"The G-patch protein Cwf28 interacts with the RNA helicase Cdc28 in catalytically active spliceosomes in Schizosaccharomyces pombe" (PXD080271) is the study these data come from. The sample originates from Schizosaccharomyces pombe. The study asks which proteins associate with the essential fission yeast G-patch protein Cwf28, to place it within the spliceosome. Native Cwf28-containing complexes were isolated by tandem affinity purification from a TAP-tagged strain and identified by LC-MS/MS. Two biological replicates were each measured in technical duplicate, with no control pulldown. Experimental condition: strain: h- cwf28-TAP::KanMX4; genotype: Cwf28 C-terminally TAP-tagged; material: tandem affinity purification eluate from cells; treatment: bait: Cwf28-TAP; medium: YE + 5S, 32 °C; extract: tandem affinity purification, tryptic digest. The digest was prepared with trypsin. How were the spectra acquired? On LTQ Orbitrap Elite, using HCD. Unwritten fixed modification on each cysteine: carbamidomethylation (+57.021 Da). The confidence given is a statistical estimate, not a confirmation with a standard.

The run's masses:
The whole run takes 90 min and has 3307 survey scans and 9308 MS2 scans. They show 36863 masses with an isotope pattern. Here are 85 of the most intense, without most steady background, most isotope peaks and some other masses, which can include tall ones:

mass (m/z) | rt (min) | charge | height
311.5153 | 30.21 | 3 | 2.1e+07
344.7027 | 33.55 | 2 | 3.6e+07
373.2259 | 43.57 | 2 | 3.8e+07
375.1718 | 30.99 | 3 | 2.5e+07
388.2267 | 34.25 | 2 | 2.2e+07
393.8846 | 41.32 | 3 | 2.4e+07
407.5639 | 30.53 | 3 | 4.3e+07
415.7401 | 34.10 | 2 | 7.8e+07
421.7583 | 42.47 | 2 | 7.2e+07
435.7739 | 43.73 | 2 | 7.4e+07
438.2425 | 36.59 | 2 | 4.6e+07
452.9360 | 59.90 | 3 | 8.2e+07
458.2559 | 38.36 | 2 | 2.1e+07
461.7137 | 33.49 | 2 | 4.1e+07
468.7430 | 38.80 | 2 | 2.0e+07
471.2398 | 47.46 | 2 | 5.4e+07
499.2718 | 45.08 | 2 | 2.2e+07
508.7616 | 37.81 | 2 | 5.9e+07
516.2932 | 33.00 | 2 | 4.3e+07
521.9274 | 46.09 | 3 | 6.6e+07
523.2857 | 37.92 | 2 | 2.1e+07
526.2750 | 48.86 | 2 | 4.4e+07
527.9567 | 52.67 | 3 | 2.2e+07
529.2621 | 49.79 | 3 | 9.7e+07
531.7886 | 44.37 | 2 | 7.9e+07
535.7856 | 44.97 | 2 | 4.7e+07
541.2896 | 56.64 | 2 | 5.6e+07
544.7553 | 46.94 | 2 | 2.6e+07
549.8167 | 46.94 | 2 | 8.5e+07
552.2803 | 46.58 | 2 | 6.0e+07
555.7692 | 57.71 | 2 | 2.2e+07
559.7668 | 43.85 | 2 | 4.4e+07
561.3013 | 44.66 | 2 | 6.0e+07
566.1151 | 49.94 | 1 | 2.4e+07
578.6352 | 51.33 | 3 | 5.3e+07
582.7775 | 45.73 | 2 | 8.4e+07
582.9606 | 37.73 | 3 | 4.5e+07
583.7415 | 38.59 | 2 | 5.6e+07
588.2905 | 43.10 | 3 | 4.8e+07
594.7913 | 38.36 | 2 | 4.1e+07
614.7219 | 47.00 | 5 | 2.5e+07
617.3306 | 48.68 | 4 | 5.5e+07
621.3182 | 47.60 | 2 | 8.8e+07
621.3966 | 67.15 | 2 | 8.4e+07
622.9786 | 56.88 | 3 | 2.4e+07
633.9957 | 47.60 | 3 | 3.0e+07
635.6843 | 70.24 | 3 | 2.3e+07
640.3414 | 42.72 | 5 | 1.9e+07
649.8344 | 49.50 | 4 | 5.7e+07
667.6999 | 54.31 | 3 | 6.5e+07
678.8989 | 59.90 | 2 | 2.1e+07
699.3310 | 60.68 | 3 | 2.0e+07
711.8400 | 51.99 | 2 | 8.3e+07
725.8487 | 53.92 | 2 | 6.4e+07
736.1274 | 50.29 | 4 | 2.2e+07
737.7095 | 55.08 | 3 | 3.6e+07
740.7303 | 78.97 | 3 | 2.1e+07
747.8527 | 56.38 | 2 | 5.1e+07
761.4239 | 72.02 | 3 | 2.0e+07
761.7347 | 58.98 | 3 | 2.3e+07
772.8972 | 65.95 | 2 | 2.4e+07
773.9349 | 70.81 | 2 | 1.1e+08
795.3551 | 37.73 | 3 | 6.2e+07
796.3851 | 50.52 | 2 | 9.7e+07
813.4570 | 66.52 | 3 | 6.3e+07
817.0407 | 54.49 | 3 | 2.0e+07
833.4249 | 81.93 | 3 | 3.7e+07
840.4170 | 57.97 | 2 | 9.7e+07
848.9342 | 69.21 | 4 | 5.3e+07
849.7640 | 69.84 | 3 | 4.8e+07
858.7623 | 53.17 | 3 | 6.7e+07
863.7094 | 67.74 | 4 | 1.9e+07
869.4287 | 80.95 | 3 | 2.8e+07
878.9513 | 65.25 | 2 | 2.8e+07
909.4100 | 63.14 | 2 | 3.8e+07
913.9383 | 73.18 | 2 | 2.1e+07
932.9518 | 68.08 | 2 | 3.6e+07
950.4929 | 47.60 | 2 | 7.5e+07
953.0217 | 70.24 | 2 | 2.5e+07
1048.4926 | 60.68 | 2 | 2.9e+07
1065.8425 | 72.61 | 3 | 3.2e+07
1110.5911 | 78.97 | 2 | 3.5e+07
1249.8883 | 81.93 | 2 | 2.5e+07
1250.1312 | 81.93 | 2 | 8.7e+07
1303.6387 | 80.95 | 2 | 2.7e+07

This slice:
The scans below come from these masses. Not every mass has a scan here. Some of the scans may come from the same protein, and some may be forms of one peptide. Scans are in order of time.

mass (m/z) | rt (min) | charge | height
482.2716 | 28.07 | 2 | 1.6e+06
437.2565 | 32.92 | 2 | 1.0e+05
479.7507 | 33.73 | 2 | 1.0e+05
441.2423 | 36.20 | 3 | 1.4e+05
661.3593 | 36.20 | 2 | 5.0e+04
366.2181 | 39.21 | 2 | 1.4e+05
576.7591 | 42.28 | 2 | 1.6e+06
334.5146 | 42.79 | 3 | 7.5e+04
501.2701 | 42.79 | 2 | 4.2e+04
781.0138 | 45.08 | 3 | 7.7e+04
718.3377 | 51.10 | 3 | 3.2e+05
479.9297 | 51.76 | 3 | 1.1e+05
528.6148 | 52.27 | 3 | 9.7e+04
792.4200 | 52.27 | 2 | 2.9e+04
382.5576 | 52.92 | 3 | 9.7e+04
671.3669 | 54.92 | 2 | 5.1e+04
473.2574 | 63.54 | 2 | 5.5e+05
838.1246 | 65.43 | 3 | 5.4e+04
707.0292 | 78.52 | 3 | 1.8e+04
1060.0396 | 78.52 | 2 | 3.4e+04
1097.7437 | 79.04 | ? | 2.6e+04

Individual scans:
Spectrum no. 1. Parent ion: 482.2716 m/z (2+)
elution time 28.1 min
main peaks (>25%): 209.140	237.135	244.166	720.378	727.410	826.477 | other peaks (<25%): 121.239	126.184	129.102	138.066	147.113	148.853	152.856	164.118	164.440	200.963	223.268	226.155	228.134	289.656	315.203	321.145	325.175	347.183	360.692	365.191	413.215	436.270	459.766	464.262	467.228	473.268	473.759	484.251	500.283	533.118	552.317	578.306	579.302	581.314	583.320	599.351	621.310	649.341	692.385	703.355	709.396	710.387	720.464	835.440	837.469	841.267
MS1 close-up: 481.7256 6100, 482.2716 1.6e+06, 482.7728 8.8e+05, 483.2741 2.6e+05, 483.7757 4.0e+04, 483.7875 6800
Assignments:
y1	147.113
y2	244.166
y3	315.203
y5	500.283
y6	599.351
y7	727.410
y8	826.477
b2	237.135
b3	365.191
b4	464.262
b5	578.306
b5 2+	289.656
b6	649.341
b6 2+	325.175
b7	720.378
b7 2+	360.692
y1-H2O	129.102
y2-H2O	226.155
y7-NH3	710.387
b3-H2O	347.183
b7-NH3	703.355
a2	209.140
a4	436.270
a7	692.385
parent-H2O 2+	473.268
parent-NH3 2+	473.759
internal VQ	228.134
internal QVNA	413.215
Top hit: HVQVNAAPK
Estimated confidence: firm, 99%
Next best: none
From: Large ribosomal subunit protein uL22A (rpl1701, O14339) (or a close relative)

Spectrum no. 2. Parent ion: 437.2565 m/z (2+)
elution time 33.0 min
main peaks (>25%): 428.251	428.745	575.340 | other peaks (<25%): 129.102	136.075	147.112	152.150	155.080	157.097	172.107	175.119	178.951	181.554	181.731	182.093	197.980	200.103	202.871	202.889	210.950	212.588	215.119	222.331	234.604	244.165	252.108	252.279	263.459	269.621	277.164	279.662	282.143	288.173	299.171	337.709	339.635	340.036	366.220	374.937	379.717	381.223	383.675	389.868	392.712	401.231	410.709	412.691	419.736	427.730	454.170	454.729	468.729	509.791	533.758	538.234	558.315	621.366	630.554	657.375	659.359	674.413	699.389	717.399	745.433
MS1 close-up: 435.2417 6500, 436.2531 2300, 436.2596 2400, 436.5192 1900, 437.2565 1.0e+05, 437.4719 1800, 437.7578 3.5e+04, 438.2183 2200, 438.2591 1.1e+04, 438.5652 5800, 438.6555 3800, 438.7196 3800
Assignments:
y1	175.119
y4	575.340
y4 2+	288.173
y5	674.413
y5 2+	337.709
b2	200.103
b3	299.171
b6	699.389
y4-NH3	558.315
y4-NH3 2+	279.662
y5-NH3	657.375
b2-H2O	182.093
b3-NH3	282.143
a2	172.107
parent-H2O 2+	428.251
parent-NH3 2+	428.745
internal PFR	401.231
Top hit: QAVPFRR
Estimated confidence: fair, 70%
Next best: none
From: Large ribosomal subunit protein uL22A (rpl1701, O14339) (or a close relative), if the peptide is right

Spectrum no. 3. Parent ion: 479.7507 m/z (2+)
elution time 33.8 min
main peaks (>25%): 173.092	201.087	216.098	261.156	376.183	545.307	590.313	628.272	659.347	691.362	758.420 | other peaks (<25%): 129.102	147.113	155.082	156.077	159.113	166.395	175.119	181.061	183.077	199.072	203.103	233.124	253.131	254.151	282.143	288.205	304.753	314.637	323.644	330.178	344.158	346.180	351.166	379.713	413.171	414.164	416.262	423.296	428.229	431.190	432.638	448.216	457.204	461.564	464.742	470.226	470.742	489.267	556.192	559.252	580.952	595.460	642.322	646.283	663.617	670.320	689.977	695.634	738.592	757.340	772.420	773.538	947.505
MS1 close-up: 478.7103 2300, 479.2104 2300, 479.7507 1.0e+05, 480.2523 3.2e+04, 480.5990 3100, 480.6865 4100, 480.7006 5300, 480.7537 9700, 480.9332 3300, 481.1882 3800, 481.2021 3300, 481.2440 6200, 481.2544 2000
Assignments:
y1	175.119
y2	288.205
y3	416.262
y4	545.307
y5	659.347
y5 2+	330.178
y6	758.420
y6 2+	379.713
b2	201.087
y5-NH3	642.322
b2-H2O	183.077
b3-H2O	282.143
a2	173.092
parent-H2O 2+	470.742
Top hit: EAVNEQIR
Estimated confidence: firm, 99%
Next best: none
From: Uncharacterized protein C57A7.06 (SPAC57A7.06, P87137)
Probably co-isolated: SQSQQSVTTIDNK (3+, m/z 479.24): y1 147.113, b2 216.098, y2 261.156, y3 376.183, b4 431.190, y4 489.267, b5 559.252, y5 590.313, b6 646.283, y6 691.362

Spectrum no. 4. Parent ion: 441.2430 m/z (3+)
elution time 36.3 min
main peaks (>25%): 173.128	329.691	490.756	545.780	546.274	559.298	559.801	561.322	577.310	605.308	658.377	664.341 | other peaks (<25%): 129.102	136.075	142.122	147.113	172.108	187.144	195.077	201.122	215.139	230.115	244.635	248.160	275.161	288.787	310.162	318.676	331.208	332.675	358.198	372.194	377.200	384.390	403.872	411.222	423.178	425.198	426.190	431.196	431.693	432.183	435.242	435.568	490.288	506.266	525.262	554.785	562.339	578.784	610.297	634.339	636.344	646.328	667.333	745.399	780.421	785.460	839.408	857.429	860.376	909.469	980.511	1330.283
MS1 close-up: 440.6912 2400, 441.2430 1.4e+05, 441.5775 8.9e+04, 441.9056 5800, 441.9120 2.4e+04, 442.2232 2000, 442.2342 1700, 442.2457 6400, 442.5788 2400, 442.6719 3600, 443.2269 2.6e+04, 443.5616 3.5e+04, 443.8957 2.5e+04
Assignments:
y1	147.113
y2	248.160
y3	377.200
y4	490.288
y5	561.322
y6	658.377
y6 2+	329.691
y7	745.399
b4	506.266
b5	577.310
b6	664.341
b6 2+	332.675
y1-H2O	129.102
y10-NH3 2+	525.262
b3-H2O 2+	201.122
b4-H2O 2+	244.635
b5-H2O	559.298
b6-H2O	646.328
b7-H2O 2+	372.194
a6	636.344
parent-H2O 3+	435.242
parent-NH3 3+	435.568
internal PALE	411.222
imm Y	136.075
Top hit: VRYSASPALETK
Estimated confidence: firm, 99%
Next best: none
From: Large ribosomal subunit protein uL22A (rpl1701, O14339)

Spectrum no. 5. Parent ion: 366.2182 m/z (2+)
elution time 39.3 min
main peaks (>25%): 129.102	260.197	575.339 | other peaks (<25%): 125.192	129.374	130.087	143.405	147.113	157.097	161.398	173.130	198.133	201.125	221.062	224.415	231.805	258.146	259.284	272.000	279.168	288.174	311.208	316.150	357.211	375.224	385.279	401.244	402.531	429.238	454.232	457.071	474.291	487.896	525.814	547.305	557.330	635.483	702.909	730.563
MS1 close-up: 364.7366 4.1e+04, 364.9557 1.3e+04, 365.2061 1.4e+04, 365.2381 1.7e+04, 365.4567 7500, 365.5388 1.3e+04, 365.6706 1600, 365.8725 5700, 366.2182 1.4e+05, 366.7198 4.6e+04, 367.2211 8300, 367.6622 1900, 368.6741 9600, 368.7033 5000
Assignments:
y1	147.113
y2	260.197
y3	375.224
y4	474.291
y5	575.339
y5 2+	288.174
b2	157.097
b3	258.146
b4	357.211
y1-NH3	130.087
y5-H2O	557.330
y5-H2O 2+	279.168
b5-H2O	454.232
a2	129.102
internal VT-CO	173.130
internal VT	201.125
internal TVD	316.150
Top hit: GVTVDIK
Estimated confidence: firm, 99%
Next best: none
From: Large ribosomal subunit protein uL6A (rpl901, Q10232)

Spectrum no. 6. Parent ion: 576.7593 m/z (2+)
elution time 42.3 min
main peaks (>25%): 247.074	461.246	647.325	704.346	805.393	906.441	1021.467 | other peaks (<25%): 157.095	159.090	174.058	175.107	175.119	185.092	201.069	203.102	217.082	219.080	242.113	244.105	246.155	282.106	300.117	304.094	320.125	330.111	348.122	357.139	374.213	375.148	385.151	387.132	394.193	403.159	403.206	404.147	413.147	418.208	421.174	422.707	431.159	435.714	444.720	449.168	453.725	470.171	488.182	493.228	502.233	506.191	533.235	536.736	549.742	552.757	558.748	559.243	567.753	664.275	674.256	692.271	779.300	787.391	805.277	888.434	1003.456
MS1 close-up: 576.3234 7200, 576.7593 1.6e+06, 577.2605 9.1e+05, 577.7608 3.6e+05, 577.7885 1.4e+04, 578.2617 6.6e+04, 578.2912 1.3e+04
Assignments:
y1	175.119
y2	246.155
y3	374.213
y4	461.246
y5	647.325
y6	704.346
y7	805.393
y8	906.441
y8 2+	453.725
y9	1021.467
b2	247.074
b3	348.122
b4	449.168
b5	506.191
b6	692.271
b7	779.300
y7-H2O 2+	394.193
y8-H2O	888.434
y8-H2O 2+	444.720
y9-H2O	1003.456
y9-H2O 2+	502.233
b3-H2O	330.111
b4-H2O	431.159
b5-H2O	488.182
b6-H2O	674.256
a2	219.080
a3	320.125
a4	421.174
a6	664.275
parent-H2O 2+	567.753
internal TT-CO	175.107
internal TT-H2O	185.092
internal TT	203.102
internal DT	217.082
internal DTTG	375.148
imm W	159.090
Top hit: MDTTGWSQAR
Estimated confidence: firm, 99%
Next best: none
From: Elongation factor 1-alpha-A (tef101, P0CT53) (or a close relative)

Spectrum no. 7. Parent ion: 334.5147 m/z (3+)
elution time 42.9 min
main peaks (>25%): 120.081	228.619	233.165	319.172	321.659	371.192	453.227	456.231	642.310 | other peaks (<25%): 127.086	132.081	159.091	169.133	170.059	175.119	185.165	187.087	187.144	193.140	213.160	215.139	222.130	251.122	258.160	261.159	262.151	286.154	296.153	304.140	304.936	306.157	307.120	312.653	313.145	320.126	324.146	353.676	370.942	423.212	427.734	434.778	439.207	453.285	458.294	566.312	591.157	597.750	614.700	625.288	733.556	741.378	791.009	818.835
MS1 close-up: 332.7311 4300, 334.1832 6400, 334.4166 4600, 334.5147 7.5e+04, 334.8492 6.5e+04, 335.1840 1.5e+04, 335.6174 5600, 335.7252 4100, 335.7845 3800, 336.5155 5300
Assignments:
y1	175.119
y2	262.151
y3	319.172
y4	456.231
y4 2+	228.619
y5	642.310
y5 2+	321.659
y6	741.378
y6 2+	371.192
y7 2+	427.734
b2	261.159
y4-NH3	439.207
y5-NH3	625.288
y5-H2O 2+	312.653
y5-NH3 2+	313.145
a2	233.165
internal IV-CO	185.165
internal IV	213.160
internal VW-CO	258.160
internal VW	286.154
internal WH-CO	296.153
internal WH	324.146
internal VWH	423.212
imm F	120.081
imm W	159.091
Top hit: FIVWHGSR
Estimated confidence: firm, 99%
Next best: none
From: Large ribosomal subunit protein uL6A (rpl901, Q10232) (or a close relative)

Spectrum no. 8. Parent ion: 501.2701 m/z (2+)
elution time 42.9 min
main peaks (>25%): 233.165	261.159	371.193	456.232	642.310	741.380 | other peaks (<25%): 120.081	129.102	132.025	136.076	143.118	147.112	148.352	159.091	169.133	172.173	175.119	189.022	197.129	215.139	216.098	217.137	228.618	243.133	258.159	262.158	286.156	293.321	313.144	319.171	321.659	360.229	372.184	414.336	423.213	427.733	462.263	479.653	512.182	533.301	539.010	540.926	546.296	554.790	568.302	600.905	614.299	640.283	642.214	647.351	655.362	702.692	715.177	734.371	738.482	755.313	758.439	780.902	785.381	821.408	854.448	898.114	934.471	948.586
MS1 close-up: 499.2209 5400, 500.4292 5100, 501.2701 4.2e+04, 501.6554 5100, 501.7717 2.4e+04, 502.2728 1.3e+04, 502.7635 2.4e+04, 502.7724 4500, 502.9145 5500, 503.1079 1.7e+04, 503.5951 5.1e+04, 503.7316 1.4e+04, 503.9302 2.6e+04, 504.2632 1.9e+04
Same neutral mass as scan 7, in a different charge state and at about the same time. Shared peaks include scan 7's y3, y4, y4 2+, y5, y5 2+, y6, y6 2+ and y7 2+.
Assignments:
y1	175.119
y3	319.171
y4	456.232
y4 2+	228.618
y5	642.310
y5 2+	321.659
y6	741.380
y6 2+	371.193
y7 2+	427.733
b2	261.159
b3	360.229
y5-NH3 2+	313.144
a2	233.165
internal VW-CO	258.159
internal VW	286.156
internal VWH	423.213
imm F	120.081
imm W	159.091
Top hit: FIVWHGSR
Estimated confidence: firm, 99%
Next best: none
From: Large ribosomal subunit protein uL6A (rpl901, Q10232) (or a close relative)

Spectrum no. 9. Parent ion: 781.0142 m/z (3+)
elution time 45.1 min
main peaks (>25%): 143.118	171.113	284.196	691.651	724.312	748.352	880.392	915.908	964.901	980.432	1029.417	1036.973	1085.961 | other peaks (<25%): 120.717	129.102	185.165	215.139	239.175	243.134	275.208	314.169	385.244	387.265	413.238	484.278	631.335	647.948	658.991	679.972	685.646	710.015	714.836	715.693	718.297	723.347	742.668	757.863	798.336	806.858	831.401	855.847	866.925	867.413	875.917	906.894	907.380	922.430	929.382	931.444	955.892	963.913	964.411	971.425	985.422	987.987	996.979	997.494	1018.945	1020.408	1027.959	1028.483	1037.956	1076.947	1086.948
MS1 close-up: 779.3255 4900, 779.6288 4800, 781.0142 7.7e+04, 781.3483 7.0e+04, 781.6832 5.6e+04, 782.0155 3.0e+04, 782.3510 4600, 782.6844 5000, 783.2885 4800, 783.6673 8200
Assignments: none made
Top hit: unknown

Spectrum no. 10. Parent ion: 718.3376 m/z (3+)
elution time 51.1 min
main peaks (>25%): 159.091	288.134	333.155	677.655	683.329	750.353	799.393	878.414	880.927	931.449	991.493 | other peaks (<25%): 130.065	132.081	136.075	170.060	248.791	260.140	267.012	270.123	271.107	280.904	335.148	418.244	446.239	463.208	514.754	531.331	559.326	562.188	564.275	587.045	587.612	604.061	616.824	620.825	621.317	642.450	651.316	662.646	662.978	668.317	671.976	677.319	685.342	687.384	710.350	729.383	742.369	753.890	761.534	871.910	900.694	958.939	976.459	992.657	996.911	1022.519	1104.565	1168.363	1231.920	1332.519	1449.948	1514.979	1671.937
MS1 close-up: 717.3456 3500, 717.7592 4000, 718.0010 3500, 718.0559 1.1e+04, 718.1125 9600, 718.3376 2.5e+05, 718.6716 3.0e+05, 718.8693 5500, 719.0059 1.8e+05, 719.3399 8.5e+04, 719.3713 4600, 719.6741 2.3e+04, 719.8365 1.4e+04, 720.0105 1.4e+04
Assignments: none made
Top hit: not identified
Seems to contain ions of: FGQLLQSSIQCR (2+, m/z 718.87): b3 333.155, y2 335.148, b4 446.239, y3 463.208, b5 559.326, b6 687.384, y6 750.353, y7 878.414, y8 991.493

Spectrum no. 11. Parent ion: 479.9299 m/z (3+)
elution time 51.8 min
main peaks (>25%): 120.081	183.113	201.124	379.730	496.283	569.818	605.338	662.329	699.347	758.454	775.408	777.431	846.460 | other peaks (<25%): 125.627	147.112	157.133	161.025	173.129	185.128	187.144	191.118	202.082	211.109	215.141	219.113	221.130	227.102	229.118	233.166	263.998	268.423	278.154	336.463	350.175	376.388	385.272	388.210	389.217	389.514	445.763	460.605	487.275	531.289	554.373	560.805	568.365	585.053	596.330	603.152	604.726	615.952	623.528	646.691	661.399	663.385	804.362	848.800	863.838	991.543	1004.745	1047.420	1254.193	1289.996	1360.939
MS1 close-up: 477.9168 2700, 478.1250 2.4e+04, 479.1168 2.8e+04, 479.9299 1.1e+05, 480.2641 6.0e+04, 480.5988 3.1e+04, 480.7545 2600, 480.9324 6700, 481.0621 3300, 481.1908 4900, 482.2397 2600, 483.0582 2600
Assignments:
y1	147.112
y6	663.385
y7	777.431
y7 2+	389.217
y8 2+	445.763
y9 2+	496.283
y10 2+	569.818
y11 2+	605.338
b2	229.118
b7	775.408
y9-H2O 2+	487.275
y10-H2O 2+	560.805
y11-H2O 2+	596.330
b2-H2O	211.109
a2	201.124
internal TI-CO	187.144
internal AF-CO	191.118
internal TI	215.141
internal AF	219.113
imm F	120.081
Top hit: EVAFTINGMSLKK
Estimated confidence: firm, 99%
Next best: none
From: Large ribosomal subunit protein uL22A (rpl1701, O14339)

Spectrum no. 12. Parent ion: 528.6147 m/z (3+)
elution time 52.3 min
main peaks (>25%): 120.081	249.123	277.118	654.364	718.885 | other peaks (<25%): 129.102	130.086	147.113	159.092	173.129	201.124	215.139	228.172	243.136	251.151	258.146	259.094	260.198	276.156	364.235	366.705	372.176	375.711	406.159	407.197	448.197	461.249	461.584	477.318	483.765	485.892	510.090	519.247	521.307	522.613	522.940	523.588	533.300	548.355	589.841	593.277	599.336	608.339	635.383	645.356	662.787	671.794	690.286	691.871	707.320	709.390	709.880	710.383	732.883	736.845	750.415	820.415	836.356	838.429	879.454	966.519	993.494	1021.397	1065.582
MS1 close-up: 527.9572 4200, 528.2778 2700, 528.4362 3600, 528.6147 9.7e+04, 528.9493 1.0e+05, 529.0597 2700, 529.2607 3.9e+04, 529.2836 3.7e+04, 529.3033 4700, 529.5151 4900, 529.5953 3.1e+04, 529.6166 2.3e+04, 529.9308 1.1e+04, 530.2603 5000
Assignments:
y1	147.113
y2	260.198
y4	521.307
y5	608.339
y6	709.390
y7	838.429
y8	966.519
y8 2+	483.765
y9 2+	533.300
y10 2+	589.841
y11 2+	654.364
y12 2+	718.885
b2	277.118
b3	406.159
b4	519.247
y1-H2O	129.102
y1-NH3	130.086
y7-H2O	820.415
y11-H2O 2+	645.356
y12-H2O 2+	709.880
a2	249.123
parent-H2O 3+	522.613
parent-NH3 3+	522.940
internal EI-CO	215.139
internal VK	228.172
internal EI	243.136
internal KE	258.146
internal EE	259.094
internal EEI	372.176
imm F	120.081
y12-H2O 2+ isotope	710.383
Top hit: FEEIVKETSNFIK
Estimated confidence: firm, 99%
Next best: none
From: Elongation factor 1-alpha-A (tef101, P0CT53) (or a close relative)

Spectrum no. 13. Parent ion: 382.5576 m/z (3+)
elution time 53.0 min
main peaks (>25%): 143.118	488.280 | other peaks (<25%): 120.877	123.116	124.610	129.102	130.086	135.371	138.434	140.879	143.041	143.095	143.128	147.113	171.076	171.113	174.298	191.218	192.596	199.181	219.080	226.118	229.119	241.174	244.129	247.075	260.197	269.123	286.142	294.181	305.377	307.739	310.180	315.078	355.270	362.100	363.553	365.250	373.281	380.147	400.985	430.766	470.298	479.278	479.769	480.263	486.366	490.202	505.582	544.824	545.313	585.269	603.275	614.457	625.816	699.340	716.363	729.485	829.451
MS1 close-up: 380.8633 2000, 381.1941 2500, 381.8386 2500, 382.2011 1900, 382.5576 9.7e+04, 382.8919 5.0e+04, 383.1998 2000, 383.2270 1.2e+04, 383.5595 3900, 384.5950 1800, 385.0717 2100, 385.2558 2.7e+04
Assignments:
y1	147.113
y2	260.197
y3	373.281
y4	486.366
y5	614.457
y6	729.485
y6 2+	365.250
y7 2+	430.766
y8 2+	488.280
y9 2+	544.824
y9 3+	363.553
b2	171.113
b3	286.142
y1-H2O	129.102
y1-NH3	130.086
y3-H2O	355.270
y8-H2O 2+	479.278
y8-NH3 2+	479.769
a2	143.118
internal DM-CO	219.080
internal LD	229.119
internal DK	244.129
internal DM	247.075
internal DMD	362.100
internal DKLI	470.298
Top hit: GLDMDKLIIK
Estimated confidence: firm, 99%
Next best: none
From: Large ribosomal subunit protein uL22A (rpl1701, O14339) (or a close relative)

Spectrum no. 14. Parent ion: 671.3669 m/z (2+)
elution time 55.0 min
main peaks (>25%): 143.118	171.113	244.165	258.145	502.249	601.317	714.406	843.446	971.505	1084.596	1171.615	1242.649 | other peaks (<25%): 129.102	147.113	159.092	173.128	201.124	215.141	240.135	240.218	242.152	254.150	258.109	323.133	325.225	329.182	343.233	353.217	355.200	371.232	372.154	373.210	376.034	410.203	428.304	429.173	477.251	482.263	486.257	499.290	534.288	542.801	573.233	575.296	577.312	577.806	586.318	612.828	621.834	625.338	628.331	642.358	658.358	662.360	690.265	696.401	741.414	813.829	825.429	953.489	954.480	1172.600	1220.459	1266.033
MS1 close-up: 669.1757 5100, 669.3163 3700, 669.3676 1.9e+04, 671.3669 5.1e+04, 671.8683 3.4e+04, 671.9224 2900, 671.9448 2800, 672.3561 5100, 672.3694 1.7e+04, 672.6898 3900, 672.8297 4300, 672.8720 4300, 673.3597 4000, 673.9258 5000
Assignments:
y1	147.113
y2	244.165
y3	373.210
y4	502.249
y5	601.317
y6	714.406
y7	843.446
y8	971.505
y8 2+	486.257
y9	1084.596
y9 2+	542.801
y10	1171.615
y10 2+	586.318
y11	1242.649
y11 2+	621.834
b2	171.113
b3	258.145
b4	371.232
b5	499.290
b6	628.331
b7	741.414
y1-H2O	129.102
y3-H2O	355.200
y6-H2O	696.401
y7-H2O	825.429
y8-H2O	953.489
y8-NH3	954.480
y8-H2O 2+	477.251
y9-NH3 2+	534.288
y10-H2O 2+	577.312
y10-NH3 2+	577.806
y11-H2O 2+	612.828
b3-H2O	240.135
b4-H2O	353.217
b5-NH3	482.263
a2	143.118
a4	343.233
parent-H2O 2+	662.360
internal SL-CO	173.128
internal SL	201.124
internal LQ	242.152
internal QE	258.109
internal SLQ	329.182
Top hit: VASLQELVEEPK
Estimated confidence: firm, 99%
Next best: none
From: Uncharacterized protein C57A7.06 (SPAC57A7.06, P87137)

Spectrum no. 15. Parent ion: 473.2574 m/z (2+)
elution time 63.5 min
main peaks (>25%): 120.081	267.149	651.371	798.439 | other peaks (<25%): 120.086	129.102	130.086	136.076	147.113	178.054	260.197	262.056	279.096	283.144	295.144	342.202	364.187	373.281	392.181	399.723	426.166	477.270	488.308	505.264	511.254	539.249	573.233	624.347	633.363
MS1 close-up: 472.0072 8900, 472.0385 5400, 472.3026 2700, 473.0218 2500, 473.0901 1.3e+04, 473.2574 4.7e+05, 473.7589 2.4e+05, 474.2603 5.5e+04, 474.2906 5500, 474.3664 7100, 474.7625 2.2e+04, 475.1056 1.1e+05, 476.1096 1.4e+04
Assignments:
y1	147.113
y2	260.197
y3	373.281
y4	488.308
y5	651.371
y6	798.439
y6 2+	399.723
b2	295.144
b4	573.233
y1-H2O	129.102
y1-NH3	130.086
y5-H2O	633.363
a2	267.149
internal YD	279.096
internal DLL	342.202
internal YDL	392.181
internal FYD	426.166
internal YDLL	505.264
internal FYDL	539.249
imm F	120.081
imm Y	136.076
Top hit: FFYDLLK
Estimated confidence: firm, 99%
Next best: none
From: Large ribosomal subunit protein uL22A (rpl1701, O14339) (or a close relative)

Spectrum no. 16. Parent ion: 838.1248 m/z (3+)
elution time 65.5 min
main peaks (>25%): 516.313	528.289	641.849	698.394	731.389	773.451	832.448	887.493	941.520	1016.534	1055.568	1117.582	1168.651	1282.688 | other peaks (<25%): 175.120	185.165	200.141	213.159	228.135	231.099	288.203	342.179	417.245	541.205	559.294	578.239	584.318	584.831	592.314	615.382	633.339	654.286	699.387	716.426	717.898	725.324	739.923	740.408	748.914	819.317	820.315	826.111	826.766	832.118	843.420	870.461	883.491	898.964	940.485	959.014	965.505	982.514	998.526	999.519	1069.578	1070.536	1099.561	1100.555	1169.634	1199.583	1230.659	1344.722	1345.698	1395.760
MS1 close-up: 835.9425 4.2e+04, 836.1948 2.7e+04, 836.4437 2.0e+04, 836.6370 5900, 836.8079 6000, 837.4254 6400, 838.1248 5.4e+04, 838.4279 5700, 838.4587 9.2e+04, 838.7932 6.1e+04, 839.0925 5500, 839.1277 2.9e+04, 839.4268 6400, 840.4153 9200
Assignments:
y1	175.120
y2	288.203
y3	417.245
y4	516.313
y5	615.382
y6	716.426
y7	773.451
y8	887.493
y9	1016.534
y10	1117.582
y10 2+	559.294
y11	1230.659
y12	1344.722
b2	213.159
b5	584.318
b6	731.389
b8	941.520
b9	1055.568
b9 2+	528.289
b10	1168.651
b10 2+	584.831
b11	1282.688
b11 2+	641.849
b12	1395.760
b12 2+	698.394
b13 2+	748.914
b15 2+	870.461
b16 2+	898.964
b21 2+	1169.634
y9-H2O	998.526
y9-NH3	999.519
y10-H2O	1099.561
y10-NH3	1100.555
b11-NH3 2+	633.339
b13-NH3 2+	740.408
b17-H2O 2+	940.485
a2	185.165
parent-H2O 3+	832.118
parent-NH3 3+	832.448
internal IN-CO	200.141
internal IN	228.135
internal TE	231.099
internal NIN	342.179
Top hit: LVYAHFPININLTENGTVVEIR
Estimated confidence: firm, 99%
Next best: none
From: Large ribosomal subunit protein uL6A (rpl901, Q10232) (or a close relative)

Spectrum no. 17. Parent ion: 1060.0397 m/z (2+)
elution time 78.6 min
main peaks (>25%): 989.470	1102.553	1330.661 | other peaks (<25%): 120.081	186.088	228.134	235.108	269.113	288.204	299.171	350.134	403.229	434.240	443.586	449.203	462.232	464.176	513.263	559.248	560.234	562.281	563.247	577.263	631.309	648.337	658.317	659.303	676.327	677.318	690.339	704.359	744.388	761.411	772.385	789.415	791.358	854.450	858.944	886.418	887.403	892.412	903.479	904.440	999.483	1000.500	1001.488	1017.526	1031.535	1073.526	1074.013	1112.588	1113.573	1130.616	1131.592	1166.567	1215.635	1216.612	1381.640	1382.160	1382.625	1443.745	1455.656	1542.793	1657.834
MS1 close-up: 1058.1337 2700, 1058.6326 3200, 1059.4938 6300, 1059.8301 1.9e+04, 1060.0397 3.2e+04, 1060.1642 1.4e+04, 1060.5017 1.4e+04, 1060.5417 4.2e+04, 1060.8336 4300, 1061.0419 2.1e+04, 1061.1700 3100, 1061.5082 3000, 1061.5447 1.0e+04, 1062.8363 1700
Assignments:
y2	288.204
y3	403.229
y6	704.359
y8	892.412
y9	989.470
y10	1102.553
y11	1215.635
y12	1330.661
y13	1443.745
y14	1542.793
y15	1657.834
b2	228.134
b3	299.171
b4	462.232
b5	577.263
b6	676.327
b7	789.415
b8	904.440
b9	1017.526
b10	1130.616
b5-H2O	559.248
b5-NH3	560.234
b6-H2O	658.317
b6-NH3	659.303
b7-NH3	772.385
b8-H2O	886.418
b8-NH3	887.403
b9-NH3	1000.500
b10-H2O	1112.588
b10-NH3	1113.573
a4	434.240
a6	648.337
internal NA	186.088
internal AY	235.108
internal AYD	350.134
internal AYDV	449.203
internal NAYD	464.176
Top hit: LNAYDVLDILPGMSVDDIR
Estimated confidence: firm, 99%
Next best: none
From: J domain-containing protein spf31 (spf31, O74746)

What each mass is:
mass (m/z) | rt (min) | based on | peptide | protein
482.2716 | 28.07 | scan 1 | HVQVNAAPK | rpl1701 (or a close relative)
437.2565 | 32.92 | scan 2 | QAVPFRR (uncertain) | rpl1701 (or a close relative), if the peptide is right
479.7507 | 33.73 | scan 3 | EAVNEQIR | SPAC57A7.06
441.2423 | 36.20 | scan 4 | VRYSASPALETK | rpl1701
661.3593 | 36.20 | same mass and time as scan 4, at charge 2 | VRYSASPALETK | rpl1701
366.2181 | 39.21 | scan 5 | GVTVDIK | rpl901
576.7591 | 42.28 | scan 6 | MDTTGWSQAR | tef101 (or a close relative)
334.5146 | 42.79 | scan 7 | FIVWHGSR | rpl901 (or a close relative)
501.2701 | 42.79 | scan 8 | FIVWHGSR | rpl901 (or a close relative)
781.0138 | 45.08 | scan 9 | unlabelled | -
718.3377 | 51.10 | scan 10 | unlabelled | -
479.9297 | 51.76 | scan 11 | EVAFTINGMSLKK | rpl1701
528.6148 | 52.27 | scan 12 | FEEIVKETSNFIK | tef101 (or a close relative)
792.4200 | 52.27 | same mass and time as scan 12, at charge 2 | FEEIVKETSNFIK | tef101 (or a close relative)
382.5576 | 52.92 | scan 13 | GLDMDKLIIK | rpl1701 (or a close relative)
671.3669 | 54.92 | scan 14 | VASLQELVEEPK | SPAC57A7.06
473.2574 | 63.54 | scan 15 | FFYDLLK | rpl1701 (or a close relative)
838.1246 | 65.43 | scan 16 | LVYAHFPININLTENGTVVEIR | rpl901 (or a close relative)
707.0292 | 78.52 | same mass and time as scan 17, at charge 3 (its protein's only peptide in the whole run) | LNAYDVLDILPGMSVDDIR | spf31 (rests on one peptide)
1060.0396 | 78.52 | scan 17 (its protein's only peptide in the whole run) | LNAYDVLDILPGMSVDDIR | spf31 (rests on one peptide)
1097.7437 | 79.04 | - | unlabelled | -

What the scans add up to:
- Scans 1, 4, 11, 13 and 15: 5 peptides of Large ribosomal subunit protein uL22A (rpl1701, O14339). These scans cover residues 2-13, 31-43, 90-96 and 106-124 of its 187 residues. 3 of the peptides could also come from a close relative. Scan 2 may belong here too.
- Scans 3 and 14: 2 peptides of Uncharacterized protein C57A7.06 (SPAC57A7.06, P87137). These scans cover residues 522-529 and 733-744 of its 929 residues.
- Scans 5, 7, 8 and 16: 3 peptides of Large ribosomal subunit protein uL6A (rpl901, Q10232). These scans cover residues 16-22, 55-62 and 92-113 of its 190 residues. 2 of the peptides could also come from a close relative.
- Scans 6 and 12: 2 peptides of Elongation factor 1-alpha-A (tef101, P0CT53). These scans cover residues 155-177 of its 460 residues. Each could also come from a close relative.